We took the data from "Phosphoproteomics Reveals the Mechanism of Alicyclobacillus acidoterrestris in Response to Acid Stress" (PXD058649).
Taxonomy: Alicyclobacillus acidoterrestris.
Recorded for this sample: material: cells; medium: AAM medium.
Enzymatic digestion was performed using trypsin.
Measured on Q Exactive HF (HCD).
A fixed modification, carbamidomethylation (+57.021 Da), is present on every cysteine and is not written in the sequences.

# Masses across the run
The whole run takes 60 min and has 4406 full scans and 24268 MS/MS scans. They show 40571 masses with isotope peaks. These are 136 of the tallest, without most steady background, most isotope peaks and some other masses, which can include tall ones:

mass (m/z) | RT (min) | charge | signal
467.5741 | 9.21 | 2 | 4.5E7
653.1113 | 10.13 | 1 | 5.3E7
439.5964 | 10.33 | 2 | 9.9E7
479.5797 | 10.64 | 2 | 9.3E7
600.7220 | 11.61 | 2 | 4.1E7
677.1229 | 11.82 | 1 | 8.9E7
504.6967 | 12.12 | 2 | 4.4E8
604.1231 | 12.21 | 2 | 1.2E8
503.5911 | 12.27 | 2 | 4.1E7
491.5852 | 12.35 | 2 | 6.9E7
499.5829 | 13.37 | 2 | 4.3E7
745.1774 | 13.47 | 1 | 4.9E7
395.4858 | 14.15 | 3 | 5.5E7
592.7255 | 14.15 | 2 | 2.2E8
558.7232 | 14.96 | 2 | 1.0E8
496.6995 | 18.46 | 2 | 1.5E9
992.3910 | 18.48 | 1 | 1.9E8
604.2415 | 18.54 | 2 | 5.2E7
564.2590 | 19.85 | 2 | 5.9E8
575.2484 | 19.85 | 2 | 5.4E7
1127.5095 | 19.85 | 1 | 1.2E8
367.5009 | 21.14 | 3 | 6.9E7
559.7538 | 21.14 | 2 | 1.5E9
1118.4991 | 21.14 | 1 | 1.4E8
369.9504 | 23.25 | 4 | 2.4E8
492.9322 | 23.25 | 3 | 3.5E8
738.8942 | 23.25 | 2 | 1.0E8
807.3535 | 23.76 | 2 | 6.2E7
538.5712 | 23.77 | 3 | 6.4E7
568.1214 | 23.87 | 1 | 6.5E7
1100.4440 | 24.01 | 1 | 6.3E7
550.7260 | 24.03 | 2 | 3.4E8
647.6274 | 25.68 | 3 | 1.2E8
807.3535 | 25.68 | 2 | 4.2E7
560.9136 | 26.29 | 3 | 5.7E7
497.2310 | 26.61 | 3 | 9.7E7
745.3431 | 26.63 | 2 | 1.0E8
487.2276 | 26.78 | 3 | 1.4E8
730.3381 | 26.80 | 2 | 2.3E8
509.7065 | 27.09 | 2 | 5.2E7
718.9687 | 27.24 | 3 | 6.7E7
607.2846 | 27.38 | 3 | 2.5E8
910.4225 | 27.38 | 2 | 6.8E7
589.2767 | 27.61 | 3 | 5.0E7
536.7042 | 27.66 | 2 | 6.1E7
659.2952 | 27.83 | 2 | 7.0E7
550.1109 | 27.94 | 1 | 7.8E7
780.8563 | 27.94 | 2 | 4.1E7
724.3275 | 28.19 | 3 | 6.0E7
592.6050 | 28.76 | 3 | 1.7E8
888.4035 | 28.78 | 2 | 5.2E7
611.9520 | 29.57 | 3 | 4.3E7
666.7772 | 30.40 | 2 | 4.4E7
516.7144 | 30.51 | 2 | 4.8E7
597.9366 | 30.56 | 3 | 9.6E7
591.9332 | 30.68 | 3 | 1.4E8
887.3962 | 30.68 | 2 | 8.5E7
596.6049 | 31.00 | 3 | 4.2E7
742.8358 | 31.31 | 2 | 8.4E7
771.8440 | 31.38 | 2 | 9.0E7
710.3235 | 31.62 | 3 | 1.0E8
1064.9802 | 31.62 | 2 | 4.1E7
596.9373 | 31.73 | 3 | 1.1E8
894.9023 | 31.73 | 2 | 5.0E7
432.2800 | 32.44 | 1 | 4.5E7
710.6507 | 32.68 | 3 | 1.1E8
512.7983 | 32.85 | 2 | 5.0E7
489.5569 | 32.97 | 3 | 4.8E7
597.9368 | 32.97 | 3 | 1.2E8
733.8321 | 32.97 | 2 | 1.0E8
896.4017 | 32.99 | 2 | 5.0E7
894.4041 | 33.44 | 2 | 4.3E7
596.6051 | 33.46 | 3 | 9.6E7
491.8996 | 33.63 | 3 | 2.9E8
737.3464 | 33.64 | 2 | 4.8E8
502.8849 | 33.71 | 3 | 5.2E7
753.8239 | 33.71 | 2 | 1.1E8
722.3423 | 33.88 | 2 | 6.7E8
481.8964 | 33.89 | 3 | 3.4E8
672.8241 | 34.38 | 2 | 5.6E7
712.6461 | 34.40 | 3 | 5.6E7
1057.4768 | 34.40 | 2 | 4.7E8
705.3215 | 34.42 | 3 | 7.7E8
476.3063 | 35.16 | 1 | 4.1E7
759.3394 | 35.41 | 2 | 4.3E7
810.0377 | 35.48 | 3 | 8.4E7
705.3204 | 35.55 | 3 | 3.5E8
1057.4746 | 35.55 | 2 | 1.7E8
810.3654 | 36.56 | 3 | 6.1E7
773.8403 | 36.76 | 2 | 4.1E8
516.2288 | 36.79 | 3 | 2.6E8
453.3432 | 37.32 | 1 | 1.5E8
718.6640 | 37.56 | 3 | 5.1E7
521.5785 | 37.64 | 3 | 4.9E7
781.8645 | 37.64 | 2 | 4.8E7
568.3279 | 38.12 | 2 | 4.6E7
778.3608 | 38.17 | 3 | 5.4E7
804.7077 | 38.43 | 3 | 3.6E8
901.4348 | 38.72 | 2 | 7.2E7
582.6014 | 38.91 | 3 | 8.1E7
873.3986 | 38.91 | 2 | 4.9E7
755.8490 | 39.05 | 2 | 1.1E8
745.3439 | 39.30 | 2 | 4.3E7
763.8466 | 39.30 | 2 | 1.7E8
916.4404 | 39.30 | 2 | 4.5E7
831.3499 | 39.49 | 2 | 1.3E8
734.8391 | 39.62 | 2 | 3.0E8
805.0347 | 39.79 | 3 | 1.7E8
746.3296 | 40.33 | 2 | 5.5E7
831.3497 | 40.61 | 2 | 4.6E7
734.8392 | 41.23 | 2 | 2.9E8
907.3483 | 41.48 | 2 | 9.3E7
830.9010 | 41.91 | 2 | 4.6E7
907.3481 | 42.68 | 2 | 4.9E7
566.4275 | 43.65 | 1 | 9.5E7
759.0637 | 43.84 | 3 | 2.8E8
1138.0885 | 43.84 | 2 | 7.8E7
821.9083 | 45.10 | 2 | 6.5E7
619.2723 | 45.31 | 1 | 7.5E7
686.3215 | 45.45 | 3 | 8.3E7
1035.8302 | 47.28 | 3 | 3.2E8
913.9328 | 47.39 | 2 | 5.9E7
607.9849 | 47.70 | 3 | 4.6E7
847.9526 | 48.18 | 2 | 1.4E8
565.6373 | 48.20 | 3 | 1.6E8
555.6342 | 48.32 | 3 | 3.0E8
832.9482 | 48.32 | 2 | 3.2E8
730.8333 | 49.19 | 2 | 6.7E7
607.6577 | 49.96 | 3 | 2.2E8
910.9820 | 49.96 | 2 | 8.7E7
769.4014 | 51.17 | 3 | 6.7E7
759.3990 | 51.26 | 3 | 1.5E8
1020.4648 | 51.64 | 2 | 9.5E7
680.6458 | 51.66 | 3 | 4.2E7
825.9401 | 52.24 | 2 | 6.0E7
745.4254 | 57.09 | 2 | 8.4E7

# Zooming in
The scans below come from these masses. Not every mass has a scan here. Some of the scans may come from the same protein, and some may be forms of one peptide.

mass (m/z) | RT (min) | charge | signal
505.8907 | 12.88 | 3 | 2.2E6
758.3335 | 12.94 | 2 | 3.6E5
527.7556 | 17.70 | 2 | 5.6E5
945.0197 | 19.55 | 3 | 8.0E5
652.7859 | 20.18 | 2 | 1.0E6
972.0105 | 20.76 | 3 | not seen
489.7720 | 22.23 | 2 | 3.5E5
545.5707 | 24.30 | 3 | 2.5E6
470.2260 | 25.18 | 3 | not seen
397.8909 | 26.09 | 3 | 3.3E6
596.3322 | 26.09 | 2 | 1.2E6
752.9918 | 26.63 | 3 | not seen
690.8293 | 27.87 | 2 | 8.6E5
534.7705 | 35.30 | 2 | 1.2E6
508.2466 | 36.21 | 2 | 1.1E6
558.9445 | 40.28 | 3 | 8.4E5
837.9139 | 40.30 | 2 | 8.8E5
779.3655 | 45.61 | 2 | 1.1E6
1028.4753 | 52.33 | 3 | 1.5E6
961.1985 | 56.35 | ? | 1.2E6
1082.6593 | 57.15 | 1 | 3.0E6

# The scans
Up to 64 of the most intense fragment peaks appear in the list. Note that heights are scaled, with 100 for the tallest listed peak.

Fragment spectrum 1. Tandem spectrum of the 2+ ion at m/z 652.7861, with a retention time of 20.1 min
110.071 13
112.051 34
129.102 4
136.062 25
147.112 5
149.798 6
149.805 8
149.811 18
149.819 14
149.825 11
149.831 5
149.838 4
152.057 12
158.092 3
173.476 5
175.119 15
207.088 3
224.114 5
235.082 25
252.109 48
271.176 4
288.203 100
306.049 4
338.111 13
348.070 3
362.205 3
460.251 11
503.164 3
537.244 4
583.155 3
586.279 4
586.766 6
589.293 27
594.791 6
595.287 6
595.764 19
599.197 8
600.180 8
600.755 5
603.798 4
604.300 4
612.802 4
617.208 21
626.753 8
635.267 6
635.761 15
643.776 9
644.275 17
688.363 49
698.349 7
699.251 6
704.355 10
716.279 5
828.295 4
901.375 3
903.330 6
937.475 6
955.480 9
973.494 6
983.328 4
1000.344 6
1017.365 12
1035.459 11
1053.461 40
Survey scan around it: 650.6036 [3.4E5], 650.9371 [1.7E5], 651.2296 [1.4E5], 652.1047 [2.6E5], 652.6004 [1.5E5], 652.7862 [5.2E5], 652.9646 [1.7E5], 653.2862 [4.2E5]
Suggested sequence: none found

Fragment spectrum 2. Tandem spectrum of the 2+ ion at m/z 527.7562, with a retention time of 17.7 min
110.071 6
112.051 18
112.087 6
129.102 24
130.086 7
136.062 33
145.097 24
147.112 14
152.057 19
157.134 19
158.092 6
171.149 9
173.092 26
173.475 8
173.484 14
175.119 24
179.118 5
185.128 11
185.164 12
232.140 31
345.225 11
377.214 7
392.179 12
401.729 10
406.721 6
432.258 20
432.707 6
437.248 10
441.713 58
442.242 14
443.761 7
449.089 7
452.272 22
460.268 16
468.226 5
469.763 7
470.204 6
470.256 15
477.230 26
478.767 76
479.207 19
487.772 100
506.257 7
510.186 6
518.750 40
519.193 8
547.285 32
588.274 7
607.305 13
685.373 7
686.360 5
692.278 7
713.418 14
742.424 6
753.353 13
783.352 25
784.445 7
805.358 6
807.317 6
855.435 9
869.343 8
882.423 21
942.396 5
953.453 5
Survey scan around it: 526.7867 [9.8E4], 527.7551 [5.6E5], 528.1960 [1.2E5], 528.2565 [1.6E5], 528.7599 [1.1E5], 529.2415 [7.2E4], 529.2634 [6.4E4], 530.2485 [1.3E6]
Suggested sequence: T[Phospho]AVRDSLGR (good, 95%)
Protein: Ribonuclease J (rnj, A0A9E7CT60)
Peak labels: 175.119 -> y1, 232.140 -> y2, 345.225 -> y3, 432.258 -> y4, 547.285 -> y5, 401.729 -> y7^2, 437.248 -> y8^2, 158.092 -> y1-17, 685.373 -> y6-18, 686.360 -> y6-17, 784.445 -> y7-18, 692.278 -> b6-18, 805.358 -> b7-18, 478.767 -> parent-98^2, 518.750 -> parent-18^2, 442.242 -> int. AVRD, 112.087 -> R-17 immonium

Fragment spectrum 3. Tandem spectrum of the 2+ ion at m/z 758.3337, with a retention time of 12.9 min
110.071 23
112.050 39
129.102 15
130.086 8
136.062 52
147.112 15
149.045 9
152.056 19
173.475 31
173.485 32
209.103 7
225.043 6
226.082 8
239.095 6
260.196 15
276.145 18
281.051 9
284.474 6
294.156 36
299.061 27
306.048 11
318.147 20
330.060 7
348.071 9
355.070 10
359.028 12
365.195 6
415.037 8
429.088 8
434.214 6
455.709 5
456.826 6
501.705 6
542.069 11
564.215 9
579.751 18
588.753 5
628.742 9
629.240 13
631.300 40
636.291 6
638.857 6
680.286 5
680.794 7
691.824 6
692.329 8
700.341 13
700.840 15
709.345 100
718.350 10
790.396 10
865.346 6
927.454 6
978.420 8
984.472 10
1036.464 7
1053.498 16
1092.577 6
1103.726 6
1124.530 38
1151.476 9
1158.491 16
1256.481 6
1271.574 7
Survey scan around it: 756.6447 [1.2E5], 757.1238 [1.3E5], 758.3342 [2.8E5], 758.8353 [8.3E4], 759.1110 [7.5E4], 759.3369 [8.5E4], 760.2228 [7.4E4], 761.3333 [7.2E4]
Suggested sequence: GVHAS[Phospho]GHGSQEELK (firm, 99%)
Protein: Ribonuclease J (rnj, A0A9E7CT60)
Peak labels: 147.112 -> y1, 260.196 -> y2, 790.396 -> y7, 927.454 -> y8, 984.472 -> y9, 1151.476 -> y10, 680.286 -> y12^2, 294.156 -> b3, 365.195 -> b4, 564.215 -> b11^2, 1256.481 -> b12, 628.742 -> b12^2, 130.086 -> y1-17, 455.709 -> y8-17^2, 1053.498 -> y10-98, 1124.530 -> y11-98, 631.300 -> y12-98^2, 276.145 -> b3-18, 434.214 -> b5-98, 1158.491 -> b12-98, 579.751 -> b12-98^2, 1271.574 -> b13-98, 636.291 -> b13-98^2, 129.102 -> a2, 709.345 -> parent-98^2, 209.103 -> int. HA, 110.071 -> H immonium, 629.240 -> b12^2 isotope, 680.794 -> y12^2 isotope

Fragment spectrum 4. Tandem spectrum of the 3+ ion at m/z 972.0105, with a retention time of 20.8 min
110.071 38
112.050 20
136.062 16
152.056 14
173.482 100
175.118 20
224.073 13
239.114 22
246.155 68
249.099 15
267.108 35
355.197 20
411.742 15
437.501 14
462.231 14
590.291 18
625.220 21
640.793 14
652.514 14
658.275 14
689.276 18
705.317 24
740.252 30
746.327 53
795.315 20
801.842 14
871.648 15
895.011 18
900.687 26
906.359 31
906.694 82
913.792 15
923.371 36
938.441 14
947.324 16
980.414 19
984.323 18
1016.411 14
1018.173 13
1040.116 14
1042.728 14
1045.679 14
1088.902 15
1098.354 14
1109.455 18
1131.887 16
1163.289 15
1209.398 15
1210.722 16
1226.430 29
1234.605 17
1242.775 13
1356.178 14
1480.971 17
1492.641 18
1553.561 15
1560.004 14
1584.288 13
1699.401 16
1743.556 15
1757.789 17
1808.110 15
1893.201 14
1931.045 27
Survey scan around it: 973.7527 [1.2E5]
Suggested sequence: HEDGDADEDNQPDGLES[Phospho]S[Phospho]HDQTDAR with an M+1 precursor (firm, 99%)
Protein: Uncharacterized protein (K1I37_12540, T0C7T6)
Peak labels: 175.118 -> y1, 246.155 -> y2, 462.231 -> y4, 590.291 -> y5, 705.317 -> y6, 267.108 -> b2, 625.220 -> b6, 740.252 -> b7, 984.323 -> b9, 1098.354 -> b10, 1226.430 -> b11, 689.276 -> y12-98^2, 795.315 -> y14-98^2, 249.099 -> b2-18, 1209.398 -> b11-17, 239.114 -> a2, 110.071 -> H immonium

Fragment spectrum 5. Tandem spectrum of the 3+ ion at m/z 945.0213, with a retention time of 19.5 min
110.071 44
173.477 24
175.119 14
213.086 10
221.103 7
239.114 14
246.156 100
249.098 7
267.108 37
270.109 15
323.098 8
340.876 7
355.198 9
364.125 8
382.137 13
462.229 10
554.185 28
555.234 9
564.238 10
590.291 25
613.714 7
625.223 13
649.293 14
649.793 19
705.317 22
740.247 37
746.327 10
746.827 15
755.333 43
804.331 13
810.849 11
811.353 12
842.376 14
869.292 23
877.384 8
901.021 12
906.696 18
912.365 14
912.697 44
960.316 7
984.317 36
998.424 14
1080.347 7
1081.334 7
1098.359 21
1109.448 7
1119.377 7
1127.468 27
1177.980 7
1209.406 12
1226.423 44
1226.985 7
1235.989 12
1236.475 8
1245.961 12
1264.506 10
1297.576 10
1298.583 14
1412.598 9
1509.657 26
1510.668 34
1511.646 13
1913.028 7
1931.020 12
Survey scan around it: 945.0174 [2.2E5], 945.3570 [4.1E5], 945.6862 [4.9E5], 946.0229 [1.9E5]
Suggested sequence: HEDGDADEDNQPDGLES[Phospho]SHDQTDAR (tentative, 60%); HEDGDADEDNQPDGLESS[Phospho]HDQTDAR (tentative, 40%)
Positional isomers that this scan does not fully resolve.
Protein: Uncharacterized protein (K1I37_12540, T0C7T6)
Peak labels, assuming the first: 175.119 -> y1, 246.156 -> y2, 462.229 -> y4, 590.291 -> y5, 705.317 -> y6, 842.376 -> y7, 804.331 -> y14^2, 267.108 -> b2, 382.137 -> b3, 554.185 -> b5, 625.223 -> b6, 740.247 -> b7, 869.292 -> b8, 984.317 -> b9, 1098.359 -> b10, 1226.423 -> b11, 613.714 -> b11^2, 998.424 -> y9-98, 1127.468 -> y10-98, 564.238 -> y10-98^2, 1297.576 -> y12-98, 649.293 -> y12-98^2, 1412.598 -> y13-98, 1509.657 -> y14-98, 755.333 -> y14-98^2, 249.098 -> b2-18, 364.125 -> b3-18, 1080.347 -> b10-18, 1081.334 -> b10-17, 1209.406 -> b11-17, 239.114 -> a2, 912.365 -> parent-98^3, 213.086 -> int. PD, 270.109 -> int. PDG, 110.071 -> H immonium, 649.793 -> y12-98^2 isotope, 912.697 -> parent-98^3 isotope, 1298.583 -> y12-98 isotope, 1510.668 -> y14-98 isotope

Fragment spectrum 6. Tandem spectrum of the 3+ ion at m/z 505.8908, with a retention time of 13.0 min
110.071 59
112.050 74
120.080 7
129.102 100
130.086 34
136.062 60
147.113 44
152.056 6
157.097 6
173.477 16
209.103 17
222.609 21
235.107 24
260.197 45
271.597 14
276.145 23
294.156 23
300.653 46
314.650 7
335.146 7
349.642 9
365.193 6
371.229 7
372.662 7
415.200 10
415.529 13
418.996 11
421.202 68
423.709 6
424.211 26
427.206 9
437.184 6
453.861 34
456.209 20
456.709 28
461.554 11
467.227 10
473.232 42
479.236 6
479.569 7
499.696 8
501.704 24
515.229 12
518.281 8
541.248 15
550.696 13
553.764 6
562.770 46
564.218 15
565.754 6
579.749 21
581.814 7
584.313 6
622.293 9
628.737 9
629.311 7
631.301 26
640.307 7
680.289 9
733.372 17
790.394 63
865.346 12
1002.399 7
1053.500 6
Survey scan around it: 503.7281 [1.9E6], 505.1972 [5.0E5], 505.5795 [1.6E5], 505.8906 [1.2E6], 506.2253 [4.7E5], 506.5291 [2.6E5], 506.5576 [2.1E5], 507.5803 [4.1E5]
Same neutral mass as scan 3, in a different charge state and at about the same time. Shared peaks include scan 3's b3, b4, b11^2, b12^2, y1, y2, y7 and y12^2.
Suggested sequence: GVHAS[Phospho]GHGSQEELK (firm, 99%)
Protein: Ribonuclease J (rnj, A0A9E7CT60)
Peak labels: 147.113 -> y1, 260.197 -> y2, 518.281 -> y4, 733.372 -> y6, 790.394 -> y7, 680.289 -> y12^2, 453.861 -> y12^3, 157.097 -> b2, 294.156 -> b3, 365.193 -> b4, 499.696 -> b10^2, 564.218 -> b11^2, 628.737 -> b12^2, 130.086 -> y1-17, 371.229 -> y3-18, 629.311 -> y5-17, 1053.500 -> y10-98, 562.770 -> y11-98^2, 631.301 -> y12-98^2, 276.145 -> b3-18, 314.650 -> b7-98^2, 515.229 -> b11-98^2, 579.749 -> b12-98^2, 129.102 -> a2, 473.232 -> parent-98^3, 209.103 -> int. HA, 110.071 -> H immonium

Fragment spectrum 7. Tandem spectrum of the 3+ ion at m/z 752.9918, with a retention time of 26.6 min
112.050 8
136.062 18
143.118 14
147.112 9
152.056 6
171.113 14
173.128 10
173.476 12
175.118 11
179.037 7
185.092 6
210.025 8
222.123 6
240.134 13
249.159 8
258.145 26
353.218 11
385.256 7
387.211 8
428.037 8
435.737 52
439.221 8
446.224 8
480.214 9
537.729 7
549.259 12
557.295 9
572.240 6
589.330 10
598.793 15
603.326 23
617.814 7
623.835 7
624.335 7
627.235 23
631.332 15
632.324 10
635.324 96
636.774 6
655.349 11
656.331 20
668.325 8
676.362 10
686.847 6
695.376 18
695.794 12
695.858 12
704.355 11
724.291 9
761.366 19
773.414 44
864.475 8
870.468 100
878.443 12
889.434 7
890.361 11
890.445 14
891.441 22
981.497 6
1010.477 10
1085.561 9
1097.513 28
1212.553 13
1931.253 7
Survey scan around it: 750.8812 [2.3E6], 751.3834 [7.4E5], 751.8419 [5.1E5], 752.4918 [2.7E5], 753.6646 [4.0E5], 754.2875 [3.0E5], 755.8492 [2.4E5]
Suggested sequence: GSESHEPPS[Phospho]PSSQPPSVESVR (good, 90%)
Protein: Uncharacterized protein (K1I37_12540, T0C7T6)
Peak labels: 175.118 -> y1, 589.330 -> y5, 676.362 -> y6, 773.414 -> y7, 387.211 -> y7^2, 870.468 -> y8, 435.737 -> y8^2, 1085.561 -> y10, 635.324 -> y12^2, 627.235 -> b6, 724.291 -> b7, 981.497 -> y9-17, 890.361 -> b9-98, 537.729 -> b11-98^2, 185.092 -> int. PS

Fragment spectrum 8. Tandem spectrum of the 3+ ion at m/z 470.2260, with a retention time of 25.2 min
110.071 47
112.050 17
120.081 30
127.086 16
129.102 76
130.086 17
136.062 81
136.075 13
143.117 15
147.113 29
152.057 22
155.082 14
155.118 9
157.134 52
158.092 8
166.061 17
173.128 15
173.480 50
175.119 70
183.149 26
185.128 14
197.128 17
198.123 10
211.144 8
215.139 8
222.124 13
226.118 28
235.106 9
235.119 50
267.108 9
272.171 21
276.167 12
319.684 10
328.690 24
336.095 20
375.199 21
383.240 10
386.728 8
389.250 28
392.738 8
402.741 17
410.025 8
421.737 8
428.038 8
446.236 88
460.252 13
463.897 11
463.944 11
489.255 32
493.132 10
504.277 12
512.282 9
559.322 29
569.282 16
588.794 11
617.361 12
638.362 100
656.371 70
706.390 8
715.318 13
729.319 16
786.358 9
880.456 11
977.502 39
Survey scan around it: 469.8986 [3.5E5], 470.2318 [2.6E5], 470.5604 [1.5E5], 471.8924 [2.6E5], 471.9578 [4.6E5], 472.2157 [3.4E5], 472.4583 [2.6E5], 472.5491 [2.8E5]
Suggested sequence: VPHPGS[Phospho]EIEHVK (good, 90%)
Protein: NUDIX domain-containing protein (K1I37_21280, T0BSN2)
Peak labels: 147.113 -> y1, 383.240 -> y3, 512.282 -> y4, 197.128 -> b2, 129.102 -> y1-18, 130.086 -> y1-17, 880.456 -> y8-98, 977.502 -> y9-98, 489.255 -> y9-98^2, 110.071 -> H immonium

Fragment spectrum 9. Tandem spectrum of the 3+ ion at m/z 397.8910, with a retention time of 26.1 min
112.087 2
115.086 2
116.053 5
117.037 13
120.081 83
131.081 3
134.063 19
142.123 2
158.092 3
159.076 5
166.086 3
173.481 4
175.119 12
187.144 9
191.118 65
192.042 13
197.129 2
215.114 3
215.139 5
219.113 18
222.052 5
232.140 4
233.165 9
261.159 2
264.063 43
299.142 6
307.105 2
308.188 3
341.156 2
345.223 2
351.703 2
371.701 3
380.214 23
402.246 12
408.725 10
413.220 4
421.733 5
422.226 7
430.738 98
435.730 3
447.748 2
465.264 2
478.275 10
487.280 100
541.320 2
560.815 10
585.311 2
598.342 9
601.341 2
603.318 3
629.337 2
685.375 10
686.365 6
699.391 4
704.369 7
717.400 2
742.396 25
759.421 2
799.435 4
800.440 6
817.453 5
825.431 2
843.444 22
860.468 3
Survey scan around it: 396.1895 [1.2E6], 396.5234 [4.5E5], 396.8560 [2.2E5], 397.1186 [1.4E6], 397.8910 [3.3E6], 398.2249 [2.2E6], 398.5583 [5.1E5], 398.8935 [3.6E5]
Suggested sequence: AFITGSGRGIGR (firm, 99%)
Protein: Enoyl-[acyl-carrier-protein] reductase [NADH] (K1I37_18445, T0C906)
Peak labels: 175.119 -> y1, 232.140 -> y2, 345.223 -> y3, 402.246 -> y4, 308.188 -> y6^2, 351.703 -> y7^2, 759.421 -> y8, 380.214 -> y8^2, 860.468 -> y9, 430.738 -> y9^2, 487.280 -> y10^2, 560.815 -> y11^2, 219.113 -> b2, 158.092 -> y1-17, 215.114 -> y2-17, 541.320 -> y5-17, 598.342 -> y6-17, 685.375 -> y7-17, 742.396 -> y8-17, 371.701 -> y8-17^2, 843.444 -> y9-17, 421.733 -> y9-18^2, 422.226 -> y9-17^2, 478.275 -> y10-18^2, 191.118 -> a2, 131.081 -> int. TG-28, 159.076 -> int. TG, 187.144 -> int. IT-28, 197.129 -> int. IT-18, 215.139 -> int. IT, 233.165 -> int. FI-28, 261.159 -> int. FI, 112.087 -> R-17 immonium, 120.081 -> F immonium

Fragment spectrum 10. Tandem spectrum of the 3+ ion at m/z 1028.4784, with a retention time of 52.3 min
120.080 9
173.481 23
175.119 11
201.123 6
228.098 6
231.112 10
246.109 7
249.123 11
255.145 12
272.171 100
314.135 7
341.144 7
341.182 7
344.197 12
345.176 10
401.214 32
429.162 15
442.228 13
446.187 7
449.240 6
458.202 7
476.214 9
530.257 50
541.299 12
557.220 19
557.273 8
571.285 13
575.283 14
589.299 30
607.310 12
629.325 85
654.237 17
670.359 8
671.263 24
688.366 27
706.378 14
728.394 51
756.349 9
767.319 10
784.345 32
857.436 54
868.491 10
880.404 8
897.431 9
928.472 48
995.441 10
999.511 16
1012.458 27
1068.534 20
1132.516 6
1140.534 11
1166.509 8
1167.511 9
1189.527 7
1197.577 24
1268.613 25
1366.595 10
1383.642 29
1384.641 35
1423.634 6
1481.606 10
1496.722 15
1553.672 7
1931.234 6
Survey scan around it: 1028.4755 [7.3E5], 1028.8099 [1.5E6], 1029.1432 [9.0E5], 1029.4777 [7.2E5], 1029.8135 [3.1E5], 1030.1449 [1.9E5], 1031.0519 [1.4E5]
Suggested sequence: FTISSAVPTDDQNLLDAES[Phospho]AAEVVEEPR (firm, 99%)
Protein: Uncharacterized protein (K1I37_12540, T0C7T6)
Peak labels: 175.119 -> y1, 272.171 -> y2, 401.214 -> y3, 530.257 -> y4, 629.325 -> y5, 728.394 -> y6, 857.436 -> y7, 928.472 -> y8, 999.511 -> y9, 1166.509 -> y10, 1366.595 -> y12, 1481.606 -> y13, 1189.527 -> y21^2, 249.123 -> b2, 449.240 -> b4, 607.310 -> b6, 706.378 -> b7, 255.145 -> y2-17, 1068.534 -> y10-98, 1197.577 -> y11-98, 1268.613 -> y12-98, 1383.642 -> y13-98, 1496.722 -> y14-98, 1140.534 -> y21-98^2, 231.112 -> b2-18, 344.197 -> b3-18, 589.299 -> b6-18, 688.366 -> b7-18, 201.123 -> int. IS, 228.098 -> int. SSA-18, 246.109 -> int. SSA, 314.135 -> int. PTD, 345.176 -> int. SSAV, 429.162 -> int. PTDD, 557.220 -> int. PTDDQ, 671.263 -> int. PTDDQN, 120.080 -> F immonium, 1167.511 -> y10 isotope, 1384.641 -> y13-98 isotope

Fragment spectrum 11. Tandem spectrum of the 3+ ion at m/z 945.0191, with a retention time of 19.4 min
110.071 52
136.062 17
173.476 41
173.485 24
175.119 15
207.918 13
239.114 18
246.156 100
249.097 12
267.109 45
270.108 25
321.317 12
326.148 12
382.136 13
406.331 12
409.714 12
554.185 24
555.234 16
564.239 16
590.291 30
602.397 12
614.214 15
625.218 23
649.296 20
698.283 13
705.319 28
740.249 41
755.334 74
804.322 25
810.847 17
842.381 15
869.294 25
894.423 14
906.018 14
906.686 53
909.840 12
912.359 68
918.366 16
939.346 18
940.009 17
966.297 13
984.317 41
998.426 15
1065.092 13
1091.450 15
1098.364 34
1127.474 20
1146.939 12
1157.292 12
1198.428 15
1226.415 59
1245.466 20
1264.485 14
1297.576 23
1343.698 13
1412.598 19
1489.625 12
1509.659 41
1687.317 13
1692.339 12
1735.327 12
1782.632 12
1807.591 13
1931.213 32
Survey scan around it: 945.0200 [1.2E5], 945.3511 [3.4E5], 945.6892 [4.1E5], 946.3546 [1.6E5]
Suggested sequence: HEDGDADEDNQPDGLES[Phospho]SHDQTDAR (tentative, 60%); HEDGDADEDNQPDGLESS[Phospho]HDQTDAR (speculative, 35%)
Positional isomers that this scan does not fully resolve.
Protein: Uncharacterized protein (K1I37_12540, T0C7T6)
Peak labels, assuming the first: 175.119 -> y1, 246.156 -> y2, 590.291 -> y5, 705.319 -> y6, 842.381 -> y7, 698.283 -> y12^2, 804.322 -> y14^2, 267.109 -> b2, 382.136 -> b3, 554.185 -> b5, 625.218 -> b6, 740.249 -> b7, 869.294 -> b8, 984.317 -> b9, 1098.364 -> b10, 1226.415 -> b11, 998.426 -> y9-98, 1127.474 -> y10-98, 564.239 -> y10-98^2, 1297.576 -> y12-98, 649.296 -> y12-98^2, 1412.598 -> y13-98, 1509.659 -> y14-98, 755.334 -> y14-98^2, 1091.450 -> y20-98^2, 249.097 -> b2-18, 966.297 -> b9-18, 1245.466 -> b23-98^2, 239.114 -> a2, 1198.428 -> a11, 912.359 -> parent-98^3, 939.346 -> parent-17^3, 270.108 -> int. PDG, 110.071 -> H immonium

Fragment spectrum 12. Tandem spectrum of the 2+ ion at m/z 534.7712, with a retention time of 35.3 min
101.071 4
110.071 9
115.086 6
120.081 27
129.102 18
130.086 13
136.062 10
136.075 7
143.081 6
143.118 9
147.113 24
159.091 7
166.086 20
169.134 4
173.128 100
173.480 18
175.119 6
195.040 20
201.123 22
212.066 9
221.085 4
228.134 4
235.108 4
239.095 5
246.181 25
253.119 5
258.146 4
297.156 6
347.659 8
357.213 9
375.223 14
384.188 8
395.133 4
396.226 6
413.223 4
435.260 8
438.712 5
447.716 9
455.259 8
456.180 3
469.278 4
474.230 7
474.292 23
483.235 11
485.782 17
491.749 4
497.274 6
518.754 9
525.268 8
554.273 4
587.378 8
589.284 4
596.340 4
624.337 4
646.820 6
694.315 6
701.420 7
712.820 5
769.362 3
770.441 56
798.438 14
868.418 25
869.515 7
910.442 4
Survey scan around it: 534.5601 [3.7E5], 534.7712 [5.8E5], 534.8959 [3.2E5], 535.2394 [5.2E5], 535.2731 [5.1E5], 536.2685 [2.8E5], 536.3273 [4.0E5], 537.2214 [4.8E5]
Suggested sequence: TVS[Phospho]NIVEVK (firm, 99%)
Protein: Glutamine--fructose-6-phosphate aminotransferase [isomerizing] (glmS, T0BZX0)
Peak labels: 147.113 -> y1, 246.181 -> y2, 375.223 -> y3, 474.292 -> y4, 587.378 -> y5, 701.420 -> y6, 868.418 -> y7, 201.123 -> b2, 694.315 -> b6, 129.102 -> y1-18, 130.086 -> y1-17, 357.213 -> y3-18, 770.441 -> y7-98, 869.515 -> y8-98, 435.260 -> y8-98^2, 384.188 -> b4-98, 497.274 -> b5-98, 596.340 -> b6-98, 173.128 -> a2, 485.782 -> parent-98^2, 228.134 -> int. NI, 395.133 -> int. S[Phospho]NI

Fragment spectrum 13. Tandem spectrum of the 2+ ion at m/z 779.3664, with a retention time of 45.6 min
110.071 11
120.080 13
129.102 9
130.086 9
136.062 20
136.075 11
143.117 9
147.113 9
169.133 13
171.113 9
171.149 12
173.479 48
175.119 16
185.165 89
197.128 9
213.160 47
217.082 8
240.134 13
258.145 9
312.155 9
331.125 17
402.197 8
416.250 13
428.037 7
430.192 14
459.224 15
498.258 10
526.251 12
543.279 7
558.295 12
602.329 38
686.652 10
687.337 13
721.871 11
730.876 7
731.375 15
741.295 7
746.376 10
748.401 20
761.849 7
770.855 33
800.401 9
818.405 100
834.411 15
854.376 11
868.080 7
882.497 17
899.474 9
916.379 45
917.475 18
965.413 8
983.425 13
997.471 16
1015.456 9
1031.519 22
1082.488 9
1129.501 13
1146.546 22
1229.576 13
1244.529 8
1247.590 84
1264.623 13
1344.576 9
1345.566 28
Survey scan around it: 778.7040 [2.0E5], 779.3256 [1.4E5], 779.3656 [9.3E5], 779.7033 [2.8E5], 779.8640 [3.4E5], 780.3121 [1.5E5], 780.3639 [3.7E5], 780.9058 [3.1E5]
Suggested sequence: LVTDNVSEWS[Phospho]SLK (fair, 65%); LVTDNVSEWSS[Phospho]LK (speculative, 30%)
Positional isomers that this scan does not fully resolve.
Protein: Ribonuclease J (rnj, A0A9E7CT60)
Peak labels, assuming the first: 147.113 -> y1, 916.379 -> y7, 1015.456 -> y8, 1129.501 -> y9, 1244.529 -> y10, 1345.566 -> y11, 213.160 -> b2, 543.279 -> b5, 129.102 -> y1-18, 130.086 -> y1-17, 416.250 -> y4-98, 602.329 -> y5-98, 731.375 -> y6-98, 818.405 -> y7-98, 917.475 -> y8-98, 1031.519 -> y9-98, 1146.546 -> y10-98, 1247.590 -> y11-98, 526.251 -> b5-17, 185.165 -> a2, 770.855 -> parent-17^2, 217.082 -> int. TD, 331.125 -> int. TDN, 430.192 -> int. VTDN

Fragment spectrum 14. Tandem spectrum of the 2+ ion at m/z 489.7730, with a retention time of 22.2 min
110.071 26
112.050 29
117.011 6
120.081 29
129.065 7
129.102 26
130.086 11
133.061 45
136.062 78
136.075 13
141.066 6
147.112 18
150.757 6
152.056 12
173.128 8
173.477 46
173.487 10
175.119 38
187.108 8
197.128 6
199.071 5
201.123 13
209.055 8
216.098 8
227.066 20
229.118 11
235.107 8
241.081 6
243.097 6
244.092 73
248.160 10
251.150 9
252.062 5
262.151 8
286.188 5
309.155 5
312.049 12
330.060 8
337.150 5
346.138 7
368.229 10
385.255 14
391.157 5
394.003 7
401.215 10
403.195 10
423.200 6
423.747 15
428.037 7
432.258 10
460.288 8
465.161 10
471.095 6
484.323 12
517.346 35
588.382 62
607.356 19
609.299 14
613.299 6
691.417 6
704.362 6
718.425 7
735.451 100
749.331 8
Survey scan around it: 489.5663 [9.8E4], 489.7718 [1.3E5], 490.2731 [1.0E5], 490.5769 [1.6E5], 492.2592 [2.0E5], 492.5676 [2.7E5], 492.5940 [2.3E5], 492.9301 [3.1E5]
Suggested sequence: DQFATLRK (firm, 98%)
Protein: 1-deoxy-D-xylulose-5-phosphate synthase (dxs, A0A9E6ZH16)
Peak labels: 147.112 -> y1, 517.346 -> y4, 588.382 -> y5, 735.451 -> y6, 368.229 -> y6^2, 432.258 -> y7^2, 244.092 -> b2, 391.157 -> b3, 129.102 -> y1-18, 130.086 -> y1-17, 286.188 -> y2-17, 718.425 -> y6-17, 423.747 -> y7-17^2, 227.066 -> b2-17, 216.098 -> a2, 120.081 -> F immonium

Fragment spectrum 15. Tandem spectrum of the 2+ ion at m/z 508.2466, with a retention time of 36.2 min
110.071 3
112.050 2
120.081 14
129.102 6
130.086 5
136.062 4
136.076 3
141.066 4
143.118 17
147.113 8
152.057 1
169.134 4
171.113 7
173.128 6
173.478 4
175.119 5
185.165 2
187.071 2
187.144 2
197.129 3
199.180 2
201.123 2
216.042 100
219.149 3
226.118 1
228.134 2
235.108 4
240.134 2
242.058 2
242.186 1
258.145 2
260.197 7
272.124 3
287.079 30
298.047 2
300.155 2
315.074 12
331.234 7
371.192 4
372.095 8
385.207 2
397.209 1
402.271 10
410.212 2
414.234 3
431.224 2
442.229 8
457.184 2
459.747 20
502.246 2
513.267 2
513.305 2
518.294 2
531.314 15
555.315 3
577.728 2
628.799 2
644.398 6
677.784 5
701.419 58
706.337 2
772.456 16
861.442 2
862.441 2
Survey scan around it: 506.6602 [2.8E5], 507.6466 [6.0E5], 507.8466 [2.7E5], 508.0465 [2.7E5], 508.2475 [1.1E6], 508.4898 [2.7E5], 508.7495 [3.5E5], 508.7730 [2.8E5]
Suggested sequence: Y[Phospho]AGLEAALK (firm, 99%)
Protein: Arginase (rocF, T0DHS1)
Peak labels: 147.113 -> y1, 260.197 -> y2, 331.234 -> y3, 402.271 -> y4, 531.314 -> y5, 644.398 -> y6, 701.419 -> y7, 772.456 -> y8, 315.074 -> b2, 372.095 -> b3, 129.102 -> y1-18, 130.086 -> y1-17, 242.186 -> y2-18, 513.305 -> y5-18, 216.042 -> a1, 287.079 -> a2, 143.118 -> int. GL-28, 171.113 -> int. GL, 272.124 -> int. EAA, 300.155 -> int. GLE, 371.192 -> int. AGLE, 385.207 -> int. LEAA, 136.076 -> Y immonium

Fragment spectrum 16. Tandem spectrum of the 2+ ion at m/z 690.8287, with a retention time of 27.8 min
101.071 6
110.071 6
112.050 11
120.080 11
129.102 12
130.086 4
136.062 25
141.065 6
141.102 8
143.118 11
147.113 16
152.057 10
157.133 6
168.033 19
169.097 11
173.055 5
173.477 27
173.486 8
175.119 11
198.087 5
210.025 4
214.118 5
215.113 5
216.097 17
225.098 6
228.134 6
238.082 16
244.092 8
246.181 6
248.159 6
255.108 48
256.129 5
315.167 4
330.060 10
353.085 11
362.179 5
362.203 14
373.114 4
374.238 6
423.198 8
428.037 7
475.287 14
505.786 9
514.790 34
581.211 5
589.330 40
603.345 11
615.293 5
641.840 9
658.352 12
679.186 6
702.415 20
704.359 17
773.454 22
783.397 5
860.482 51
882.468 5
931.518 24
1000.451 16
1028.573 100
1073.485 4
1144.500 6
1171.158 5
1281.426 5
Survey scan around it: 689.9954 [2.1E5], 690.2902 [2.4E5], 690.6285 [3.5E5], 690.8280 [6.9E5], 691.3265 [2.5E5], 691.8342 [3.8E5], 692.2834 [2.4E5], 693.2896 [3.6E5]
Suggested sequence: S[Phospho]ANPASAVQTQVK (firm, 99%)
Protein: DHA2 family efflux MFS transporter permease subunit (K1I37_03035, T0BUM0)
Peak labels: 147.113 -> y1, 246.181 -> y2, 374.238 -> y3, 475.287 -> y4, 603.345 -> y5, 702.415 -> y6, 773.454 -> y7, 860.482 -> y8, 931.518 -> y9, 1028.573 -> y10, 514.790 -> y10^2, 353.085 -> b3, 129.102 -> y1-18, 130.086 -> y1-17, 505.786 -> y10-18^2, 141.065 -> b2-98, 255.108 -> b3-98, 423.198 -> b5-98, 641.840 -> parent-98^2, 141.102 -> int. PA-28, 169.097 -> int. PA, 228.134 -> int. VQ, 256.129 -> int. PAS, 101.071 -> Q immonium

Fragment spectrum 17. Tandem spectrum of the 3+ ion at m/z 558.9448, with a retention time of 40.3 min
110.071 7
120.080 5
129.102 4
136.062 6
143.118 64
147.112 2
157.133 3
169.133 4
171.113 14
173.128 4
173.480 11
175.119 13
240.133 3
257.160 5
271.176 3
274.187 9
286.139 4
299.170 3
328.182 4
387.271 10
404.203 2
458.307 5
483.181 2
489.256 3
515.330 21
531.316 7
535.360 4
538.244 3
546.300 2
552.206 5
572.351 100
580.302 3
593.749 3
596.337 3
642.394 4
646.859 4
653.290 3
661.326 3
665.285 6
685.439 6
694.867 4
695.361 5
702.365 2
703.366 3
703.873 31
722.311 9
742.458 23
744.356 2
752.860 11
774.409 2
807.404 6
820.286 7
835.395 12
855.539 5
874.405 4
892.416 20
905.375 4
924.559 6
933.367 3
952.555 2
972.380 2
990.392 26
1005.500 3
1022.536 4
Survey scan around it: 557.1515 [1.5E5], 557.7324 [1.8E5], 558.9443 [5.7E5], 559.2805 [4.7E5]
Suggested sequence: GLDTEHS[Phospho]IGIGGAIVR (firm, 99%)
Protein: 1,4-dihydroxy-2-naphthoate octaprenyltransferase (menA, T0CIA1)
Peak labels: 175.119 -> y1, 274.187 -> y2, 387.271 -> y3, 458.307 -> y4, 515.330 -> y5, 572.351 -> y6, 685.439 -> y7, 742.458 -> y8, 855.539 -> y9, 1022.536 -> y10, 580.302 -> y11^2, 752.860 -> y14^2, 171.113 -> b2, 286.139 -> b3, 653.290 -> b6, 820.286 -> b7, 933.367 -> b8, 990.392 -> b9, 257.160 -> y2-17, 924.559 -> y10-98, 531.316 -> y11-98^2, 703.873 -> y14-98^2, 722.311 -> b7-98, 835.395 -> b8-98, 892.416 -> b9-98, 972.380 -> b9-18, 1005.500 -> b10-98, 143.118 -> a2, 905.375 -> a8, 299.170 -> int. IGGA, 483.181 -> int. DTEH, 110.071 -> H immonium

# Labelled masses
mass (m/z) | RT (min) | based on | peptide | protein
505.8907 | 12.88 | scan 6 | GVHAS[Phospho]GHGSQEELK | rnj
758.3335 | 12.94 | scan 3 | GVHAS[Phospho]GHGSQEELK | rnj
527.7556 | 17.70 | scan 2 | T[Phospho]AVRDSLGR | rnj
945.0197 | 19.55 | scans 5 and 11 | HEDGDADEDNQPDGLES[Phospho]SHDQTDAR (site uncertain) | Uncharacterized protein (T0C7T6)
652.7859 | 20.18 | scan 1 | unlabelled | -
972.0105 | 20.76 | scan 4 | HEDGDADEDNQPDGLES[Phospho]S[Phospho]HDQTDAR with an M+1 precursor | Uncharacterized protein (T0C7T6)
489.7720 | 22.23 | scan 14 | DQFATLRK | dxs
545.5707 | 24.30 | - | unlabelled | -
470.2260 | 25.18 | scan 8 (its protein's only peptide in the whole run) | VPHPGS[Phospho]EIEHVK | NUDIX domain-containing protein (T0BSN2) (rests on one peptide)
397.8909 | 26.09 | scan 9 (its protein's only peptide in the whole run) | AFITGSGRGIGR | Enoyl-[acyl-carrier-protein] reductase [NADH] (T0C906) (rests on one peptide)
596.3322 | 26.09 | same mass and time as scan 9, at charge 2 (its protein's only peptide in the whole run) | AFITGSGRGIGR | Enoyl-[acyl-carrier-protein] reductase [NADH] (T0C906) (rests on one peptide)
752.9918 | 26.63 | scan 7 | GSESHEPPS[Phospho]PSSQPPSVESVR | Uncharacterized protein (T0C7T6)
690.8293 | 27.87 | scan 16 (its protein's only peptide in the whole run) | S[Phospho]ANPASAVQTQVK | DHA2 family efflux MFS transporter permease subunit (T0BUM0) (rests on one peptide)
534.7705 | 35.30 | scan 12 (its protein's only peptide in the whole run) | TVS[Phospho]NIVEVK | glmS (rests on one peptide)
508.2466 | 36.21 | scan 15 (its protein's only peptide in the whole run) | Y[Phospho]AGLEAALK | rocF (rests on one peptide)
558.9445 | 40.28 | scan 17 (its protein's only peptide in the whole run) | GLDTEHS[Phospho]IGIGGAIVR | menA (rests on one peptide)
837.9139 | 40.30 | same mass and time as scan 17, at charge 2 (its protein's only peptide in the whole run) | GLDTEHS[Phospho]IGIGGAIVR | menA (rests on one peptide)
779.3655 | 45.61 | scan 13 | LVTDNVSEWS[Phospho]SLK (site uncertain) | rnj
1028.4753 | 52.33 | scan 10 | FTISSAVPTDDQNLLDAES[Phospho]AAEVVEEPR | Uncharacterized protein (T0C7T6)
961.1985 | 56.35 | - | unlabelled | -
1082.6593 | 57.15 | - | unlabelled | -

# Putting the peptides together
- Scans 2, 3, 6 and 13: 3 peptides of Ribonuclease J (rnj, A0A9E7CT60). These scans cover residues 337-350 and 490-511 of its 530 residues.
- Scans 4, 5, 7, 10 and 11: 3 peptides of Uncharacterized protein (K1I37_12540, T0C7T6). These scans cover residues 277-301, 327-347 and 418-445 of its 529 residues.